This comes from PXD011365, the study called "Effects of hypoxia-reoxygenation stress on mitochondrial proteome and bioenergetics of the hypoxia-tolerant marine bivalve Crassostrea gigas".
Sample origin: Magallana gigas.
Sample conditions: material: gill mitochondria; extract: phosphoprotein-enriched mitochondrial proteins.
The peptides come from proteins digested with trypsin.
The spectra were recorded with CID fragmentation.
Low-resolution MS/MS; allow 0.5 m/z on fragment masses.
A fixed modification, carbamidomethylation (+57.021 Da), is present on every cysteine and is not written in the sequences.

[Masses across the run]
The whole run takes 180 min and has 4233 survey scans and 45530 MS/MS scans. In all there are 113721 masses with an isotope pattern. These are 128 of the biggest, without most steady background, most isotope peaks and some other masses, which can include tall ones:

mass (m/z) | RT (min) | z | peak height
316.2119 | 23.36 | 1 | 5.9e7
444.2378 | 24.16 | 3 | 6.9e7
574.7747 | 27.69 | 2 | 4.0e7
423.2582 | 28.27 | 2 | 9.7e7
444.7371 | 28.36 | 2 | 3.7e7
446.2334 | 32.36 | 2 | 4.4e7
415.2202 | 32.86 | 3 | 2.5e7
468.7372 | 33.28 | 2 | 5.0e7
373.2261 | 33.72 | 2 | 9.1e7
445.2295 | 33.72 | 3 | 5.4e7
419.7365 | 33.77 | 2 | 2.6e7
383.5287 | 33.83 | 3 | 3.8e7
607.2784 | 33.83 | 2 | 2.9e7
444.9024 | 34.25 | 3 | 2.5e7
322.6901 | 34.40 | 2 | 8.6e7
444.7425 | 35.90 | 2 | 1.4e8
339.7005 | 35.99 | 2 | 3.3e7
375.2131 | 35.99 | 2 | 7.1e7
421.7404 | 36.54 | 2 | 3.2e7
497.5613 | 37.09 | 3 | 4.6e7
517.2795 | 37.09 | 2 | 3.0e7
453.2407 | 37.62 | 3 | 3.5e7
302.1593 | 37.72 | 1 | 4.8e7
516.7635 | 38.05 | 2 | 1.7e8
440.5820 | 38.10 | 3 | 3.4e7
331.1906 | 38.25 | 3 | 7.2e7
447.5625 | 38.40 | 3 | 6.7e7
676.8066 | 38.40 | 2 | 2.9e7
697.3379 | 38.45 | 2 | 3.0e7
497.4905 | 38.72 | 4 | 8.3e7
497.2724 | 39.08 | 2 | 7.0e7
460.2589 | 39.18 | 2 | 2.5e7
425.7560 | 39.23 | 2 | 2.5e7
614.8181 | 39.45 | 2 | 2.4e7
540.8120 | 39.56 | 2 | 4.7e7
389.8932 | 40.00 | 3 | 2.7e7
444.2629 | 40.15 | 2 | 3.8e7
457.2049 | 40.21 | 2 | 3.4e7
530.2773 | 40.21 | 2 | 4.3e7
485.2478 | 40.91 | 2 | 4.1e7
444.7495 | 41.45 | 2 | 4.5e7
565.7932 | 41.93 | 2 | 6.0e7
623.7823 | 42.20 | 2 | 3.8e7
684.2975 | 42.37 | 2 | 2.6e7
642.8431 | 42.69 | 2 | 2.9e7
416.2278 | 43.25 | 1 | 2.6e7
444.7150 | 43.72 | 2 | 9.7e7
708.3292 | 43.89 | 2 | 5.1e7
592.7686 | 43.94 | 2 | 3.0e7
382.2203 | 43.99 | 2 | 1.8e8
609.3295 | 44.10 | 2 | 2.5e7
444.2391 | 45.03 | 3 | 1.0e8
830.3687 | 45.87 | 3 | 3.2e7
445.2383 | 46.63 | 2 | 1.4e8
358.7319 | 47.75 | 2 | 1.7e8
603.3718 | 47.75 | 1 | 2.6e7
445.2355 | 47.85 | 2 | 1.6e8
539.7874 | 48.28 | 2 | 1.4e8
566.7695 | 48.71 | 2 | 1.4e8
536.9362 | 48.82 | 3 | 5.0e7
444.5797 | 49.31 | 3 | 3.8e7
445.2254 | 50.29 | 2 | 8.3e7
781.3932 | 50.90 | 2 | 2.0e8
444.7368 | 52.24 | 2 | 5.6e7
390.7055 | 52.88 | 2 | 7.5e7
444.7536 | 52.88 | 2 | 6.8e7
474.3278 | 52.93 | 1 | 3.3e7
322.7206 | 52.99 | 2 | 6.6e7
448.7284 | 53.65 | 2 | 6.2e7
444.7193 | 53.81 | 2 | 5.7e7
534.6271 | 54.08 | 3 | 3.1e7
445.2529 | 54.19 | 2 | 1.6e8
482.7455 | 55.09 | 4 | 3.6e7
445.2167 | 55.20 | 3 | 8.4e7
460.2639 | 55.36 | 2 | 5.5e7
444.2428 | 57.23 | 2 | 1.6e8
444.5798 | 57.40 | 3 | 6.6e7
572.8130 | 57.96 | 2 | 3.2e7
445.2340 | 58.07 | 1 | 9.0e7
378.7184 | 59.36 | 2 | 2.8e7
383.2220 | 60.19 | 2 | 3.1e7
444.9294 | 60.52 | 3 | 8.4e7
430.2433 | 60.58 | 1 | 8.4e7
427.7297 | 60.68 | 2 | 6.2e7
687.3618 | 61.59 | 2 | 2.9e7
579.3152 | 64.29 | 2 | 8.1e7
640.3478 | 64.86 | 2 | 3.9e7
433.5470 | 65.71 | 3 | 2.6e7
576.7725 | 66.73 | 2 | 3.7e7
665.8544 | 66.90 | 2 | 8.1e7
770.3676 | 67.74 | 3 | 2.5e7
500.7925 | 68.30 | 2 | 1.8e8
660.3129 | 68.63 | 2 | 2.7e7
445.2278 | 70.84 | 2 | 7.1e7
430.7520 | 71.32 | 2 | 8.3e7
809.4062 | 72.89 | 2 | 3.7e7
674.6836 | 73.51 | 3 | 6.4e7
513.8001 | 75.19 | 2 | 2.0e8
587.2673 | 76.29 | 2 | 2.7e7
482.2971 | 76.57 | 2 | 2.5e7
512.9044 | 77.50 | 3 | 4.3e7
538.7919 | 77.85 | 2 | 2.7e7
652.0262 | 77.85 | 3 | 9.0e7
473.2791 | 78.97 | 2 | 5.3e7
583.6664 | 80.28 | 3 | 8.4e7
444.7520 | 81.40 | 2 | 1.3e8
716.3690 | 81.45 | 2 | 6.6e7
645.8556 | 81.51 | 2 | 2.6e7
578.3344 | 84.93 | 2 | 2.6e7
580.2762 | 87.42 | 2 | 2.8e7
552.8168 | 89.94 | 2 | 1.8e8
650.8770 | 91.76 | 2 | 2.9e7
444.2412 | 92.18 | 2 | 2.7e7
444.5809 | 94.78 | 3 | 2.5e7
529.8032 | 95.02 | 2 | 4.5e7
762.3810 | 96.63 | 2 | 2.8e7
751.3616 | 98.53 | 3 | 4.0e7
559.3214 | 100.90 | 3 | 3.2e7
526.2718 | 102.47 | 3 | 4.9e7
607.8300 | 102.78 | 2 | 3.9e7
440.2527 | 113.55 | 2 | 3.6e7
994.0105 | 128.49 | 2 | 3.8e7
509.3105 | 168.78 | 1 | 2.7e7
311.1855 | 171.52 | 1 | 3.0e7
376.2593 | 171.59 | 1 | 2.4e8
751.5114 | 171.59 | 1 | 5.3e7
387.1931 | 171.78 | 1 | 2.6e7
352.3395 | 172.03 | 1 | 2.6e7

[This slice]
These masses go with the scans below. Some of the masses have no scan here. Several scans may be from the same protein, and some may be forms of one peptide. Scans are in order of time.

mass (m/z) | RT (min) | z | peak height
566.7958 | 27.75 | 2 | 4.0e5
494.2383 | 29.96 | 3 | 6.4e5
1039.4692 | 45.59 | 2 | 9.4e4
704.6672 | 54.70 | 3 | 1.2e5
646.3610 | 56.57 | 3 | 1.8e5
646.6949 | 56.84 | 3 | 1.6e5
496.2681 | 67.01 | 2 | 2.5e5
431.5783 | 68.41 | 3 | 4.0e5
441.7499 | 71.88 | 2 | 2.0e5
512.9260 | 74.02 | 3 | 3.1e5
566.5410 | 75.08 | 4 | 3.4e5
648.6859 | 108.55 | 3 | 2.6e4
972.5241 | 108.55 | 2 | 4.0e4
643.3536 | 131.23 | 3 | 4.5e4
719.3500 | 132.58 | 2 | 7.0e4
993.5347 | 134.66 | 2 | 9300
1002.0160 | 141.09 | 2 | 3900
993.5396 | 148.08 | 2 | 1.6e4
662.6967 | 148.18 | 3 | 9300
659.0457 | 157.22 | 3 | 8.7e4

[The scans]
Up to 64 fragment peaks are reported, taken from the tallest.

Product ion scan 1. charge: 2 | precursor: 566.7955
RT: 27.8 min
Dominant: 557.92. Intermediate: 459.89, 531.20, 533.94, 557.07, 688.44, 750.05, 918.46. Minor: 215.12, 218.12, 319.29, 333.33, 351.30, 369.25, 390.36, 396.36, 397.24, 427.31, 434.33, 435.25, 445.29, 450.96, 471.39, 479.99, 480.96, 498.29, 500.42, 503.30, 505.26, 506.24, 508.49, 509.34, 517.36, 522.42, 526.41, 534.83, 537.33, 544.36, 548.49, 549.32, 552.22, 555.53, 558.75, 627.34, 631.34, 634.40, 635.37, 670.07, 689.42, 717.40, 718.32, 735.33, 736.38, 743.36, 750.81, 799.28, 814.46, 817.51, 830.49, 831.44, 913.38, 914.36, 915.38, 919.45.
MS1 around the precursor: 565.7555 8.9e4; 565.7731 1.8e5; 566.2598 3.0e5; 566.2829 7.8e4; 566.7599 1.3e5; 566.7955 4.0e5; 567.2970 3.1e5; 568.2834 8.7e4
Marked peaks: b2 at 215.12; y2 at 218.12; y3 at 319.29; y4 at 390.36; b4-H2O at 427.31; b4 at 445.29; y9++ at 459.89; y5 at 503.30; y10-H2O++ at 508.49; p-H2O++ at 557.92; y7 at 688.44; y7 isotope at 689.42; b7 at 743.36; b8 at 814.46; y8 at 817.51; y9 at 918.46; y9 isotope at 919.45
Call: VDTEGQIATAK 0.99
Source protein: Ribose-phosphate pyrophosphokinase 3, mitochondrial (CGI_10023797, K1Q645, Magallana gigas)

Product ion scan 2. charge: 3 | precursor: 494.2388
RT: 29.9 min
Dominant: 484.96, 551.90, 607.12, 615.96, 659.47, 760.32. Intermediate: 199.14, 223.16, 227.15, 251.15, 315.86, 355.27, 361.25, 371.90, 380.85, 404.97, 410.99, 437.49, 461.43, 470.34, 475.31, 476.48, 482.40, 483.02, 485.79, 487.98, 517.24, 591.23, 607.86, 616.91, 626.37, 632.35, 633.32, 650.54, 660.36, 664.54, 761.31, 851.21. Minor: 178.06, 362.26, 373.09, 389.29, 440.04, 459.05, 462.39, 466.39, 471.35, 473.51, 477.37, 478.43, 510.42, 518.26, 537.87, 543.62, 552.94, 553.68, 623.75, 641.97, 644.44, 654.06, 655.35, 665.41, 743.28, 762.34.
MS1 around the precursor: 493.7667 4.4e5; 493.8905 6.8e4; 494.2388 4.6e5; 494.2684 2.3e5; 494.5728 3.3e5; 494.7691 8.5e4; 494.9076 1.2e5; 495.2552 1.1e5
Marked peaks: a2 at 223.16; b2 at 251.15; y5++ at 315.86; b3-H2O at 361.25; b3-H2O isotope at 362.26; y3 at 389.29; y10+++ at 410.99; y11+++ at 440.04; b8++ at 483.02; y4 at 517.24; y4 isotope at 518.26; b9-H2O++ at 537.87; y9++ at 551.90; b5 at 607.12; y10++ at 615.96; b11++ at 654.06; y11++ at 659.47; b7 at 851.21
Call: YSQNNEDLKVDR 0.99
Source protein: Uncharacterized protein (A0A8W8J7T8, Magallana gigas)

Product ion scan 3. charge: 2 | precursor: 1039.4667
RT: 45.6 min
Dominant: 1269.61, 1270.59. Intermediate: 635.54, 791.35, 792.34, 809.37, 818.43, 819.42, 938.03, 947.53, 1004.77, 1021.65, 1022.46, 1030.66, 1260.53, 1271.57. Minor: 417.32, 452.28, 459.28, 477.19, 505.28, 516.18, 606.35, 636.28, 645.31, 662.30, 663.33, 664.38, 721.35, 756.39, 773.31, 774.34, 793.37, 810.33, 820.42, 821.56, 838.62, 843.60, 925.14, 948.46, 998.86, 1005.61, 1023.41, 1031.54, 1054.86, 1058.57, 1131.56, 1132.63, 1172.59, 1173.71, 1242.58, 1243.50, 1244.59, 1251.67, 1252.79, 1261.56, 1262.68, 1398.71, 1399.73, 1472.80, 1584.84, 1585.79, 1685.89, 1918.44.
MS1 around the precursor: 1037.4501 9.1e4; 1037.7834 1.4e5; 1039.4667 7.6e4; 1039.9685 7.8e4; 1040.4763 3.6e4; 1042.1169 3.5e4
Marked peaks: b4-NH3 at 477.19; y4 at 505.28; y5 at 606.35; y11++ at 635.54; b6-H2O at 662.30; b6-NH3 at 663.33; b6-NH3 isotope at 664.38; y6 at 721.35; b7-H2O at 791.35; b7 at 809.37; b7 isotope at 810.33; y7 at 818.43; y7 isotope at 819.42; y15++ at 843.60; y16++ at 925.14; y8 at 947.53; y8 isotope at 948.46; p-H2O++ at 1030.66; y9-NH3 at 1058.57; b10 at 1131.56; b10 isotope at 1132.63; y10 at 1172.59; y10 isotope at 1173.71; b11-H2O at 1242.58; b11-NH3 at 1243.50; b11-NH3 isotope at 1244.59; y11-H2O at 1251.67; y11-H2O isotope at 1252.79; b11 at 1260.53; b11 isotope at 1261.56; y11 at 1269.61; y11 isotope at 1270.59; y12 at 1398.71; y12 isotope at 1399.73; y14 at 1584.84; y14 isotope at 1585.79; y15 at 1685.89
Call: QTYTGEEPPQEPDTTTQR 0.99
Source protein: Uncharacterized protein (A0A8W8J7T8, Magallana gigas)

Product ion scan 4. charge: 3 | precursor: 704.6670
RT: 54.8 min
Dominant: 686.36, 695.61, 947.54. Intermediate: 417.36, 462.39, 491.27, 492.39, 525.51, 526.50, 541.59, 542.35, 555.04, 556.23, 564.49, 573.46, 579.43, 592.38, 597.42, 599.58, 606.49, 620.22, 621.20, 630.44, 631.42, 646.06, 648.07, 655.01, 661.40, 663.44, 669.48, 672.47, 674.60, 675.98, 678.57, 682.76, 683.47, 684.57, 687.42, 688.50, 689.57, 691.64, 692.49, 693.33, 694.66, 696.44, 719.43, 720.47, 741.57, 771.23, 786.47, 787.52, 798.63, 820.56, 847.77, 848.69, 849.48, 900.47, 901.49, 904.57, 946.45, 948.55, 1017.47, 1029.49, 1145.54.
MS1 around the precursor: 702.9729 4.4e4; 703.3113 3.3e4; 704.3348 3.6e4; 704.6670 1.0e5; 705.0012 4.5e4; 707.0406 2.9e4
Marked peaks: y3 at 417.36; b8++ at 492.39; b10++ at 606.49; y5 at 630.44; y5 isotope at 631.42; b12++ at 692.49; y7 at 786.47; y7 isotope at 787.52; b15++ at 848.69
Call: THKEQDEDVEN[+0.9840]GVNVLER 0.50; THKEQDEDVENGVNVLER selected as M+1 0.10; THKEQ[+0.9840]DEDVENGVNVLER 0.10
Source protein: C-type lectin domain-containing protein (A0A8W8JTN7, Magallana gigas), if the peptide is right

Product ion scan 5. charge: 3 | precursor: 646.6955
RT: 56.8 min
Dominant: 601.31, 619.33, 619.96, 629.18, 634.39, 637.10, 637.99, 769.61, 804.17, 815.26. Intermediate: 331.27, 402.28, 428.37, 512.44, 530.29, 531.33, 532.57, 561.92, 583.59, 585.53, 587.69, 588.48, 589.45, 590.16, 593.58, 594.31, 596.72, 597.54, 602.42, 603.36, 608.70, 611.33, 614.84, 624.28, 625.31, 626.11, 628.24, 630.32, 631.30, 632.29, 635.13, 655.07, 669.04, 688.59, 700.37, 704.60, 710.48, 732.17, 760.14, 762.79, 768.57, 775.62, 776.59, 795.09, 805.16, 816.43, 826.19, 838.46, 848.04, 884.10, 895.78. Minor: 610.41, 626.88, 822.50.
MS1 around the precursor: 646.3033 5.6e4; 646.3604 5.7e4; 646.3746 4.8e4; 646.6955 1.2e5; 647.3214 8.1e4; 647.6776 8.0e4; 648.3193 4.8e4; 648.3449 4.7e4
Marked peaks: y3 at 331.27; y4 at 402.28; b10++ at 512.44; y5 at 530.29; b11++ at 561.92; y6 at 601.31; y6 isotope at 602.42; b12++ at 619.33; b13++ at 669.04; y7 at 700.37; b14++ at 704.60; b15++ at 768.57; y15++ at 769.61; b16++ at 804.17; y8 at 815.26; y8 isotope at 816.43; y17++ at 884.10
Call: AVTQPVKVEAVDVAQAPSK selected as M+1 0.99
Source protein: AAA+ ATPase domain-containing protein (A0A8W8JUX1, Magallana gigas)

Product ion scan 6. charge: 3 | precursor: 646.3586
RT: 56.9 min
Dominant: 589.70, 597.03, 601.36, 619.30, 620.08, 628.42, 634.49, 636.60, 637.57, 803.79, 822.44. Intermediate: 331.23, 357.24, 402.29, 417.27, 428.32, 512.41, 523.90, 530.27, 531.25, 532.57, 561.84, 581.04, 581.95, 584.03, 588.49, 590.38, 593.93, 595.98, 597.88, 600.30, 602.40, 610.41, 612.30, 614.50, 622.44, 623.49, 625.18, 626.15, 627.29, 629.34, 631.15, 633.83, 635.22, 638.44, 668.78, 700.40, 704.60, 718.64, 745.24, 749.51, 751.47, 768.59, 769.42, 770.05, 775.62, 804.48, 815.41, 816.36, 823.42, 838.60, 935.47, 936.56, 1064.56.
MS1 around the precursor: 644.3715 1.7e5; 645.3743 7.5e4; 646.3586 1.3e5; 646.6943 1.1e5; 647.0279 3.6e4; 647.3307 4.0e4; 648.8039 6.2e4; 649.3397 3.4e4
Marked peaks: y3 at 331.23; y4 at 402.29; b10++ at 512.41; y5 at 530.27; y5 isotope at 531.25; b11++ at 561.84; y17+++ at 589.70; y6 at 601.36; y6 isotope at 602.40; b12++ at 619.30; b13++ at 668.78; y7 at 700.40; b14++ at 704.60; b15++ at 768.59; b16++ at 803.79; y8 at 815.41; y8 isotope at 816.36
Call: AVTQPVKVEAVDVAQAPSK 0.99
Source protein: AAA+ ATPase domain-containing protein (A0A8W8JUX1, Magallana gigas)

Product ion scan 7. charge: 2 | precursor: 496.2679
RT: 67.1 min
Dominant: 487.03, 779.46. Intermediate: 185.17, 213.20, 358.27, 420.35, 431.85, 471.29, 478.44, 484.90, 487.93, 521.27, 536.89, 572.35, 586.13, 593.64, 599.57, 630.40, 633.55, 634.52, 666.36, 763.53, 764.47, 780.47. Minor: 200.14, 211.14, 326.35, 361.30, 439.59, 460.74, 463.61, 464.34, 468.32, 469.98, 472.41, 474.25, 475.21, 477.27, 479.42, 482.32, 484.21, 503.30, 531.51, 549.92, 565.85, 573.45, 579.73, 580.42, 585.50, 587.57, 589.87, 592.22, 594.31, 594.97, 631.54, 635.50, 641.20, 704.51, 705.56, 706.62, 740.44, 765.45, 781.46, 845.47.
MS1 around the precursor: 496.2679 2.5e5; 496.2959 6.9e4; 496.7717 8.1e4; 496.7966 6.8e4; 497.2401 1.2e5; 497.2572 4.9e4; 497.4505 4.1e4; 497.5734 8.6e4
Marked peaks: b2-H2O at 211.14; b3 at 358.27; y4 at 420.35; y8++ at 431.85; b4 at 471.29; b4 isotope at 472.41; p-H2O++ at 487.03; y5-H2O at 503.30; y5 at 521.27; b5 at 572.35; b5 isotope at 573.45; y6 at 634.52; y6 isotope at 635.50; b7-H2O at 740.44; y7 at 763.53; b8 at 845.47
Call: [+42.0106]-SVELTSVSK 0.99
Source protein: Sodium/nucleoside cotransporter (A0A8W8MIC2, Magallana gigas)

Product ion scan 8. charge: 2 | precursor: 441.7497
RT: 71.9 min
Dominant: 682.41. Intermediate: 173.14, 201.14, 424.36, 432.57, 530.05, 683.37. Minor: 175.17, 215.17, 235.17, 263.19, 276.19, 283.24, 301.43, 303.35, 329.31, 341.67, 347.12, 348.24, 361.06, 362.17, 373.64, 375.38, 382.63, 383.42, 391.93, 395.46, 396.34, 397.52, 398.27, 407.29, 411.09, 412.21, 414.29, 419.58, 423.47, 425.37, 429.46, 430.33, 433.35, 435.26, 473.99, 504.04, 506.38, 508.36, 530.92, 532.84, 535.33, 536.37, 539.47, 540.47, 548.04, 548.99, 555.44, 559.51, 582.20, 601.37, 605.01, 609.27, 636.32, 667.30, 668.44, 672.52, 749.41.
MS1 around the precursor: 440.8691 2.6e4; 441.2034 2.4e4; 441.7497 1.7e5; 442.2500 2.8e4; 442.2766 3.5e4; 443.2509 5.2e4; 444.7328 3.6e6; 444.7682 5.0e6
Marked peaks: a2 at 173.14; b2 at 201.14; y6++ at 341.67; b3 at 348.24; a4 at 407.29; p-H2O++ at 432.57; b4 at 435.26; y5 at 535.33; y6 at 682.41; y6 isotope at 683.37
Call: SLFSTLSK 0.70
Source protein: Phosphatidylinositol 3,4,5-trisphosphate 3-phosphatase and dual-specificity protein phosphatase PTEN (A0A8W8LB35, Magallana gigas), if the peptide is right

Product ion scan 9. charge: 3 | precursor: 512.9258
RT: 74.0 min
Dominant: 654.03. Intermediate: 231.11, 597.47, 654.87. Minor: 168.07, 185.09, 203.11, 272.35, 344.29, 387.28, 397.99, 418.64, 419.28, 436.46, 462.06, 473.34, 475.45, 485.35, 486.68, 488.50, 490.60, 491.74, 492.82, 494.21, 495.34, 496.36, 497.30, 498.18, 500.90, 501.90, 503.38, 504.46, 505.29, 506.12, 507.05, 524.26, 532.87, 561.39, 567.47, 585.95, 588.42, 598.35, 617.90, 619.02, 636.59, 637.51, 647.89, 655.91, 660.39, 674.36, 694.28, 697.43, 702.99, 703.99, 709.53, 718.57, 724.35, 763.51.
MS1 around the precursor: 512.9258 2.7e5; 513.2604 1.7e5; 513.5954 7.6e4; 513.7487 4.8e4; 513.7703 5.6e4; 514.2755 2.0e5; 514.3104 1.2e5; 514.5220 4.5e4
Marked peaks: a2 at 203.11; b2 at 231.11; y3 at 387.28; y8++ at 475.45; y4 at 524.26; y9++ at 532.87; y10++ at 597.47; y11++ at 654.03; y12++ at 718.57
Call: TELEDIQAIHPDR 0.99
Source protein: NADH-cytochrome b5 reductase (A0A8W8MU76, Magallana gigas)

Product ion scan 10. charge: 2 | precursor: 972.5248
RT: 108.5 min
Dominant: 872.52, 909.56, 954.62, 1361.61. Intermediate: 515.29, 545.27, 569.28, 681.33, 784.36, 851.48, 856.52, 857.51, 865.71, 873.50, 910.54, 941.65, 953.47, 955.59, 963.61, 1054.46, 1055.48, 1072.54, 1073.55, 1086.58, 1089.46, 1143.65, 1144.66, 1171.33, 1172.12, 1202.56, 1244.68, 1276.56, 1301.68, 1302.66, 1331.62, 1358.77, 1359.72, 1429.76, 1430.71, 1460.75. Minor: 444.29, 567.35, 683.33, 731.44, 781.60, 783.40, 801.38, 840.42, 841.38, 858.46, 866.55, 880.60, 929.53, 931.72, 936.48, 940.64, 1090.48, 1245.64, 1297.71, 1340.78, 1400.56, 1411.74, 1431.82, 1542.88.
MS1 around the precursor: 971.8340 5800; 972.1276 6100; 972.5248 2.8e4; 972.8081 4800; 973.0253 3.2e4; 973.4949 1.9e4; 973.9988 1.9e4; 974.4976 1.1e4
Marked peaks: b5 or y4 at 515.29; b6-NH3 at 569.28; b8-NH3 at 683.33; b9-H2O at 783.40; b9-NH3 at 784.36; b9 at 801.38; b10-H2O at 840.42; b10 at 858.46; y7 at 872.52; y7 isotope at 873.50; b11-H2O at 953.47; p-H2O++ at 963.61; b12-H2O at 1054.46; b12 at 1072.54; b12 isotope at 1073.55; y9 at 1086.58; y10 at 1143.65; y10 isotope at 1144.66; y11 at 1244.68; y11 isotope at 1245.64; y12 at 1301.68; y12 isotope at 1302.66; y13-H2O at 1340.78; y13 at 1358.77; y13 isotope at 1359.72; y14 or b15 at 1429.76; y15 at 1542.88
Call: NVGMIAGGTGITPM[+15.9949]LQLVR 0.99
Source protein: NADH-cytochrome b5 reductase (A0A8W8MU76, Magallana gigas)

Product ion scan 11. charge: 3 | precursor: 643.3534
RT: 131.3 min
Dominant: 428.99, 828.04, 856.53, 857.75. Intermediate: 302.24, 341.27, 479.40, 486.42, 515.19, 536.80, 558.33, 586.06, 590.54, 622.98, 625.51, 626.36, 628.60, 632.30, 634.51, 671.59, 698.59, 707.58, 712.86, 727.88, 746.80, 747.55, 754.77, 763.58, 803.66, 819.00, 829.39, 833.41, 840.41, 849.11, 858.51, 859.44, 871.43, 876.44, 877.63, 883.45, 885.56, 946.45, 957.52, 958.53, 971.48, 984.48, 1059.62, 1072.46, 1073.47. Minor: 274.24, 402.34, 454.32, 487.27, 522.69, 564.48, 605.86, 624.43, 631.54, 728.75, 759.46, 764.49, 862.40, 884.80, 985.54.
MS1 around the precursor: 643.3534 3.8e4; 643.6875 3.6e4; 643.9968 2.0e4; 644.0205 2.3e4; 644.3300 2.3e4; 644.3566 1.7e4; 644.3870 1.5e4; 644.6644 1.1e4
Marked peaks: y2 at 274.24; b4 at 402.34; y8++ at 479.40; b11++ at 486.42; y4 or b5 at 515.19; b12++ at 536.80; y10++ at 564.48; b15-H2O++ or y14-H2O++ at 698.59; y14++ or b15++ at 707.58; y6 at 759.46; b17++ at 828.04; y16++ at 829.39; y7 at 856.53; b18++ at 877.63; y8 at 957.52; y8 isotope at 958.53; b11 at 971.48; b12 at 1072.46; b12 isotope at 1073.47
Call: NVGMIAGGTGITPMLQLVR 0.99
Source protein: NADH-cytochrome b5 reductase (A0A8W8MU76, Magallana gigas)

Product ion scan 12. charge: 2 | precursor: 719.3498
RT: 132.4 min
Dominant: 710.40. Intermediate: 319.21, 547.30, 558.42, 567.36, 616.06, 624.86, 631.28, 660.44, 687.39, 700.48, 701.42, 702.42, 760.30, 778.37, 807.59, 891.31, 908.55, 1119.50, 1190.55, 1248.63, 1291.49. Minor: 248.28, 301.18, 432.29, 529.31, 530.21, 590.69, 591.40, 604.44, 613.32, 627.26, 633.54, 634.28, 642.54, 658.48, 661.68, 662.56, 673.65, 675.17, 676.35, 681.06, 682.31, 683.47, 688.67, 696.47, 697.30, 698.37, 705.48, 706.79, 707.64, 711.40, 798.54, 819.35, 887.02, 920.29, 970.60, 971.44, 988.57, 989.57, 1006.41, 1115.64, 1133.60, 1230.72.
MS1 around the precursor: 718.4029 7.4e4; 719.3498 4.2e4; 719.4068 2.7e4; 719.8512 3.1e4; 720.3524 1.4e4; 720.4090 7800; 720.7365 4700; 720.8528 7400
Marked peaks: y2 at 248.28; y3-H2O at 301.18; y3 at 319.21; y4 at 432.29; y5-H2O at 529.31; b4 at 530.21; y5 at 547.30; y10-H2O++ at 558.42; y10++ at 567.36; b5-H2O at 613.32; y11-H2O++ at 616.06; y11++ at 624.86; b5 at 631.28; y6 at 660.44; p-H2O++ at 710.40; b6-H2O at 760.30; b6 at 778.37; y7 at 807.59; b7 at 891.31; y8 at 908.55; b8 at 1006.41; y10-H2O at 1115.64; b9 at 1119.50; y10 at 1133.60; b10 at 1190.55; y11-H2O at 1230.72; y11 at 1248.63; b11 at 1291.49
Call: [+42.0106]-M[+15.9949]DPQTFLDIATK 0.99
Source protein: Trimeric intracellular cation channel type B (CGI_10015145, K1QVR4, Magallana gigas)

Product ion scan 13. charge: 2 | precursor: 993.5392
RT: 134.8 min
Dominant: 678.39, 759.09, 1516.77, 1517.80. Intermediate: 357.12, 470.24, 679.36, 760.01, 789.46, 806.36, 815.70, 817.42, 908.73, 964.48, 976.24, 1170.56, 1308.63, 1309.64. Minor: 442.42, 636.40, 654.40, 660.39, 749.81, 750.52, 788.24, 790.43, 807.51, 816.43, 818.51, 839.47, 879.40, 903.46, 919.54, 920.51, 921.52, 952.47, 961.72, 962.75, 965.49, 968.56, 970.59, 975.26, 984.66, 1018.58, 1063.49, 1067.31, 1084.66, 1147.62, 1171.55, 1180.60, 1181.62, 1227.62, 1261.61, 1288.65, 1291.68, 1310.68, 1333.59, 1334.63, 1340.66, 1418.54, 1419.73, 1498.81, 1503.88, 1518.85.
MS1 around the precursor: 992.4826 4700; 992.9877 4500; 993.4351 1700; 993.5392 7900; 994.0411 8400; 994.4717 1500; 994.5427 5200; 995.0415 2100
Marked peaks: b3 at 357.12; b4 at 470.24; y6-H2O at 660.39; y6 at 678.39; y6 isotope at 679.36; y14++ at 759.09; y7-NH3 at 789.46; y7-NH3 isotope at 790.43; y7 at 806.36; y7 isotope at 807.51; y15++ at 815.70; b8 at 839.47; y16++ at 908.73; y8 at 919.54; b9 at 968.56; p-H2O++ at 984.66; y9 at 1018.58; y10 at 1147.62; b11 at 1180.60; b11 isotope at 1181.62; y11 at 1261.61; b12-NH3 at 1291.68; b12 at 1308.63; b12 isotope at 1309.64; y13 at 1419.73; y14-H2O at 1498.81; y14 at 1516.77; y14 isotope at 1517.80
Call: GLWIPGTNEVLQPSFVTK 0.99
Source protein: Trimeric intracellular cation channel type B (CGI_10015145, K1QVR4, Magallana gigas)

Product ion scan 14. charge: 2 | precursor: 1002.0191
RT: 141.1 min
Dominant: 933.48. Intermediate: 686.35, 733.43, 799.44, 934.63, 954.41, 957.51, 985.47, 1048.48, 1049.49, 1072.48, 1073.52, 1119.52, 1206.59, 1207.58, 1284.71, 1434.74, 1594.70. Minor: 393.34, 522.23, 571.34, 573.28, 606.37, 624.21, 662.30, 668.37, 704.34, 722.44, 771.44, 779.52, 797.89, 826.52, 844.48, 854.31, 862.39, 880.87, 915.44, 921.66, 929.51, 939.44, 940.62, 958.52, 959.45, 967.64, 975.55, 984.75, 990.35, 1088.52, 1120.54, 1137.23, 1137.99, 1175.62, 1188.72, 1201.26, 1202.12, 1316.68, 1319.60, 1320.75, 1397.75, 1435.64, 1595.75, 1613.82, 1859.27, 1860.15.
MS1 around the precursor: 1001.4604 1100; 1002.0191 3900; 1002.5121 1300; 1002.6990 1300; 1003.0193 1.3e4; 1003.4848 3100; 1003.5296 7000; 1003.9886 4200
Marked peaks: no ion series assigned
Call: none found

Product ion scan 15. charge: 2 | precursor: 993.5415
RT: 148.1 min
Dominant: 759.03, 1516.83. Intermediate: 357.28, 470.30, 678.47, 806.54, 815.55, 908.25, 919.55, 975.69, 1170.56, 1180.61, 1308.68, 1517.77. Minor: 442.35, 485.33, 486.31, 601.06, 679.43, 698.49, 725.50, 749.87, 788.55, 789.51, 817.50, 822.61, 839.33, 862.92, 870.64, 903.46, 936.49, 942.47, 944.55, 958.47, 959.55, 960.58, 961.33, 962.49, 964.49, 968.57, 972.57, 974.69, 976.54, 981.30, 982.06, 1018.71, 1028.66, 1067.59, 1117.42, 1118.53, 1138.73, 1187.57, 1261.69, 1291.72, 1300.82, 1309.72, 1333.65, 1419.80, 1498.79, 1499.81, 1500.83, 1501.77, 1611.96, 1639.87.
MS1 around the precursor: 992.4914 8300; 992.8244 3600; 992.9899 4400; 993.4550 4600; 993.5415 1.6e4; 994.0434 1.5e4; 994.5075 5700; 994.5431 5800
Same precursor as scan 13, but 13 min later. Shared peaks include scan 13's y7, y8, y9, y11, y13, y14, y14++ and y15++.
Marked peaks: b3 at 357.28; a4 at 442.35; b4 at 470.30; y6 at 678.47; y6 isotope at 679.43; b7 at 725.50; y14++ at 759.03; y7-H2O at 788.55; y7-NH3 at 789.51; y7 at 806.54; y15++ at 815.55; b8 at 839.33; y8 at 919.55; b9 at 968.57; y9 at 1018.71; b10 at 1067.59; b11 at 1180.61; y11 at 1261.69; b12-NH3 at 1291.72; b12 at 1308.68; b12 isotope at 1309.72; y13 at 1419.80; y14-H2O at 1498.79; y14 at 1516.83; y14 isotope at 1517.77; b15 at 1639.87
Call: GLWIPGTNEVLQPSFVTK 0.99
Source protein: Trimeric intracellular cation channel type B (CGI_10015145, K1QVR4, Magallana gigas)

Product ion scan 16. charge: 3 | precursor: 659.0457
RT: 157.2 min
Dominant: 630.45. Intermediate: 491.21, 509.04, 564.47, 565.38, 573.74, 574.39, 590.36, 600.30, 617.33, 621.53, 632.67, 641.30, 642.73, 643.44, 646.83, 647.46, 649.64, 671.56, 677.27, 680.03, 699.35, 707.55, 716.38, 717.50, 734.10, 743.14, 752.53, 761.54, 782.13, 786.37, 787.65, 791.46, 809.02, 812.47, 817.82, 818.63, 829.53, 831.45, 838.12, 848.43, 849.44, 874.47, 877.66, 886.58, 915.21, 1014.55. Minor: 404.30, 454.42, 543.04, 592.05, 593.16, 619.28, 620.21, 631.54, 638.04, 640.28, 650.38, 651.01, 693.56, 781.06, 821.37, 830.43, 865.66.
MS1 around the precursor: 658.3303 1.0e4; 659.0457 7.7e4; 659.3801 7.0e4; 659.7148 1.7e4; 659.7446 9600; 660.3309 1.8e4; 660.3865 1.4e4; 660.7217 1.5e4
Marked peaks: y4 at 404.30; b4 at 454.42; y5 at 491.21; b10++ at 564.47; y12++ at 573.74; y6 at 590.36; b5-NH3 at 600.30; b5 at 617.33; y13++ at 630.45; y7 at 677.27; y14++ at 680.03; b13++ at 693.56; b6-NH3 at 699.35; b6 at 716.38; b6 isotope at 717.50; b14++ at 743.14; y15++ at 761.54; b15++ at 786.37; y8 at 791.46; b7-NH3 at 812.47; b7 at 829.53; b7 isotope at 830.43; y9 at 848.43; y9 isotope at 849.44; y17++ at 874.47; b17-H2O++ at 877.66; b17++ or b8 at 886.58; b18++ at 915.21; b9 at 1014.55
Call: LNILYVLGQLGNSVSTVGK 0.99
Source protein: C-type lectin domain-containing protein (A0A8W8JTN7, Magallana gigas)

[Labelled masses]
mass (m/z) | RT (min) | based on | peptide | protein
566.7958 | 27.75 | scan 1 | VDTEGQIATAK | Ribose-phosphate pyrophosphokinase 3, mitochondrial (K1Q645)
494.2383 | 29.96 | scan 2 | YSQNNEDLKVDR | Uncharacterized protein (A0A8W8J7T8)
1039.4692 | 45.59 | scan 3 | QTYTGEEPPQEPDTTTQR | Uncharacterized protein (A0A8W8J7T8)
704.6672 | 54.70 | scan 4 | THKEQDEDVEN[+0.9840]GVNVLER (only a guess) | C-type lectin domain-containing protein (A0A8W8JTN7), if the peptide is right
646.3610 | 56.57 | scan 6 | AVTQPVKVEAVDVAQAPSK | AAA+ ATPase domain-containing protein (A0A8W8JUX1)
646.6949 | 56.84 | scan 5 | AVTQPVKVEAVDVAQAPSK selected as M+1 | AAA+ ATPase domain-containing protein (A0A8W8JUX1)
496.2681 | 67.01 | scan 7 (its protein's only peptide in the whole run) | [+42.0106]-SVELTSVSK | Sodium/nucleoside cotransporter (A0A8W8MIC2) (rests on one peptide)
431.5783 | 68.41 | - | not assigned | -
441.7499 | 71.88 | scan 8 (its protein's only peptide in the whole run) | SLFSTLSK (uncertain) | Phosphatidylinositol 3,4,5-trisphosphate 3-phosphatase and dual-specificity protein phosphatase PTEN (A0A8W8LB35), if the peptide is right (rests on one peptide)
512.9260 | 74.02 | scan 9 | TELEDIQAIHPDR | NADH-cytochrome b5 reductase (A0A8W8MU76)
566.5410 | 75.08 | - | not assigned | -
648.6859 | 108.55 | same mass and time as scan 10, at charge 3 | NVGMIAGGTGITPM[+15.9949]LQLVR | NADH-cytochrome b5 reductase (A0A8W8MU76)
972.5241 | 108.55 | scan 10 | NVGMIAGGTGITPM[+15.9949]LQLVR | NADH-cytochrome b5 reductase (A0A8W8MU76)
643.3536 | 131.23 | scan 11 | NVGMIAGGTGITPMLQLVR | NADH-cytochrome b5 reductase (A0A8W8MU76)
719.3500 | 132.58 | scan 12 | [+42.0106]-M[+15.9949]DPQTFLDIATK | Trimeric intracellular cation channel type B (K1QVR4)
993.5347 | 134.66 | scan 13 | GLWIPGTNEVLQPSFVTK | Trimeric intracellular cation channel type B (K1QVR4)
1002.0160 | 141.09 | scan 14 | not assigned | -
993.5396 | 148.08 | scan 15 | GLWIPGTNEVLQPSFVTK | Trimeric intracellular cation channel type B (K1QVR4)
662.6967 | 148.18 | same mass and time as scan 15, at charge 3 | GLWIPGTNEVLQPSFVTK | Trimeric intracellular cation channel type B (K1QVR4)
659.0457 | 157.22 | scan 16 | LNILYVLGQLGNSVSTVGK | C-type lectin domain-containing protein (A0A8W8JTN7)

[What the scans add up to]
- Scans 2 and 3: 2 peptides of Uncharacterized protein (A0A8W8J7T8, Magallana gigas). These scans cover residues 200-211 and 328-345 of its 440 residues.
- Scans 9, 10 and 11: 2 peptides of NADH-cytochrome b5 reductase (A0A8W8MU76, Magallana gigas). These scans cover residues 180-198 and 226-238 of its 307 residues.
- Scans 12, 13 and 15: 2 peptides of Trimeric intracellular cation channel type B (CGI_10015145, K1QVR4, Magallana gigas). These scans cover residues 1-12 and 173-190 of its 286 residues.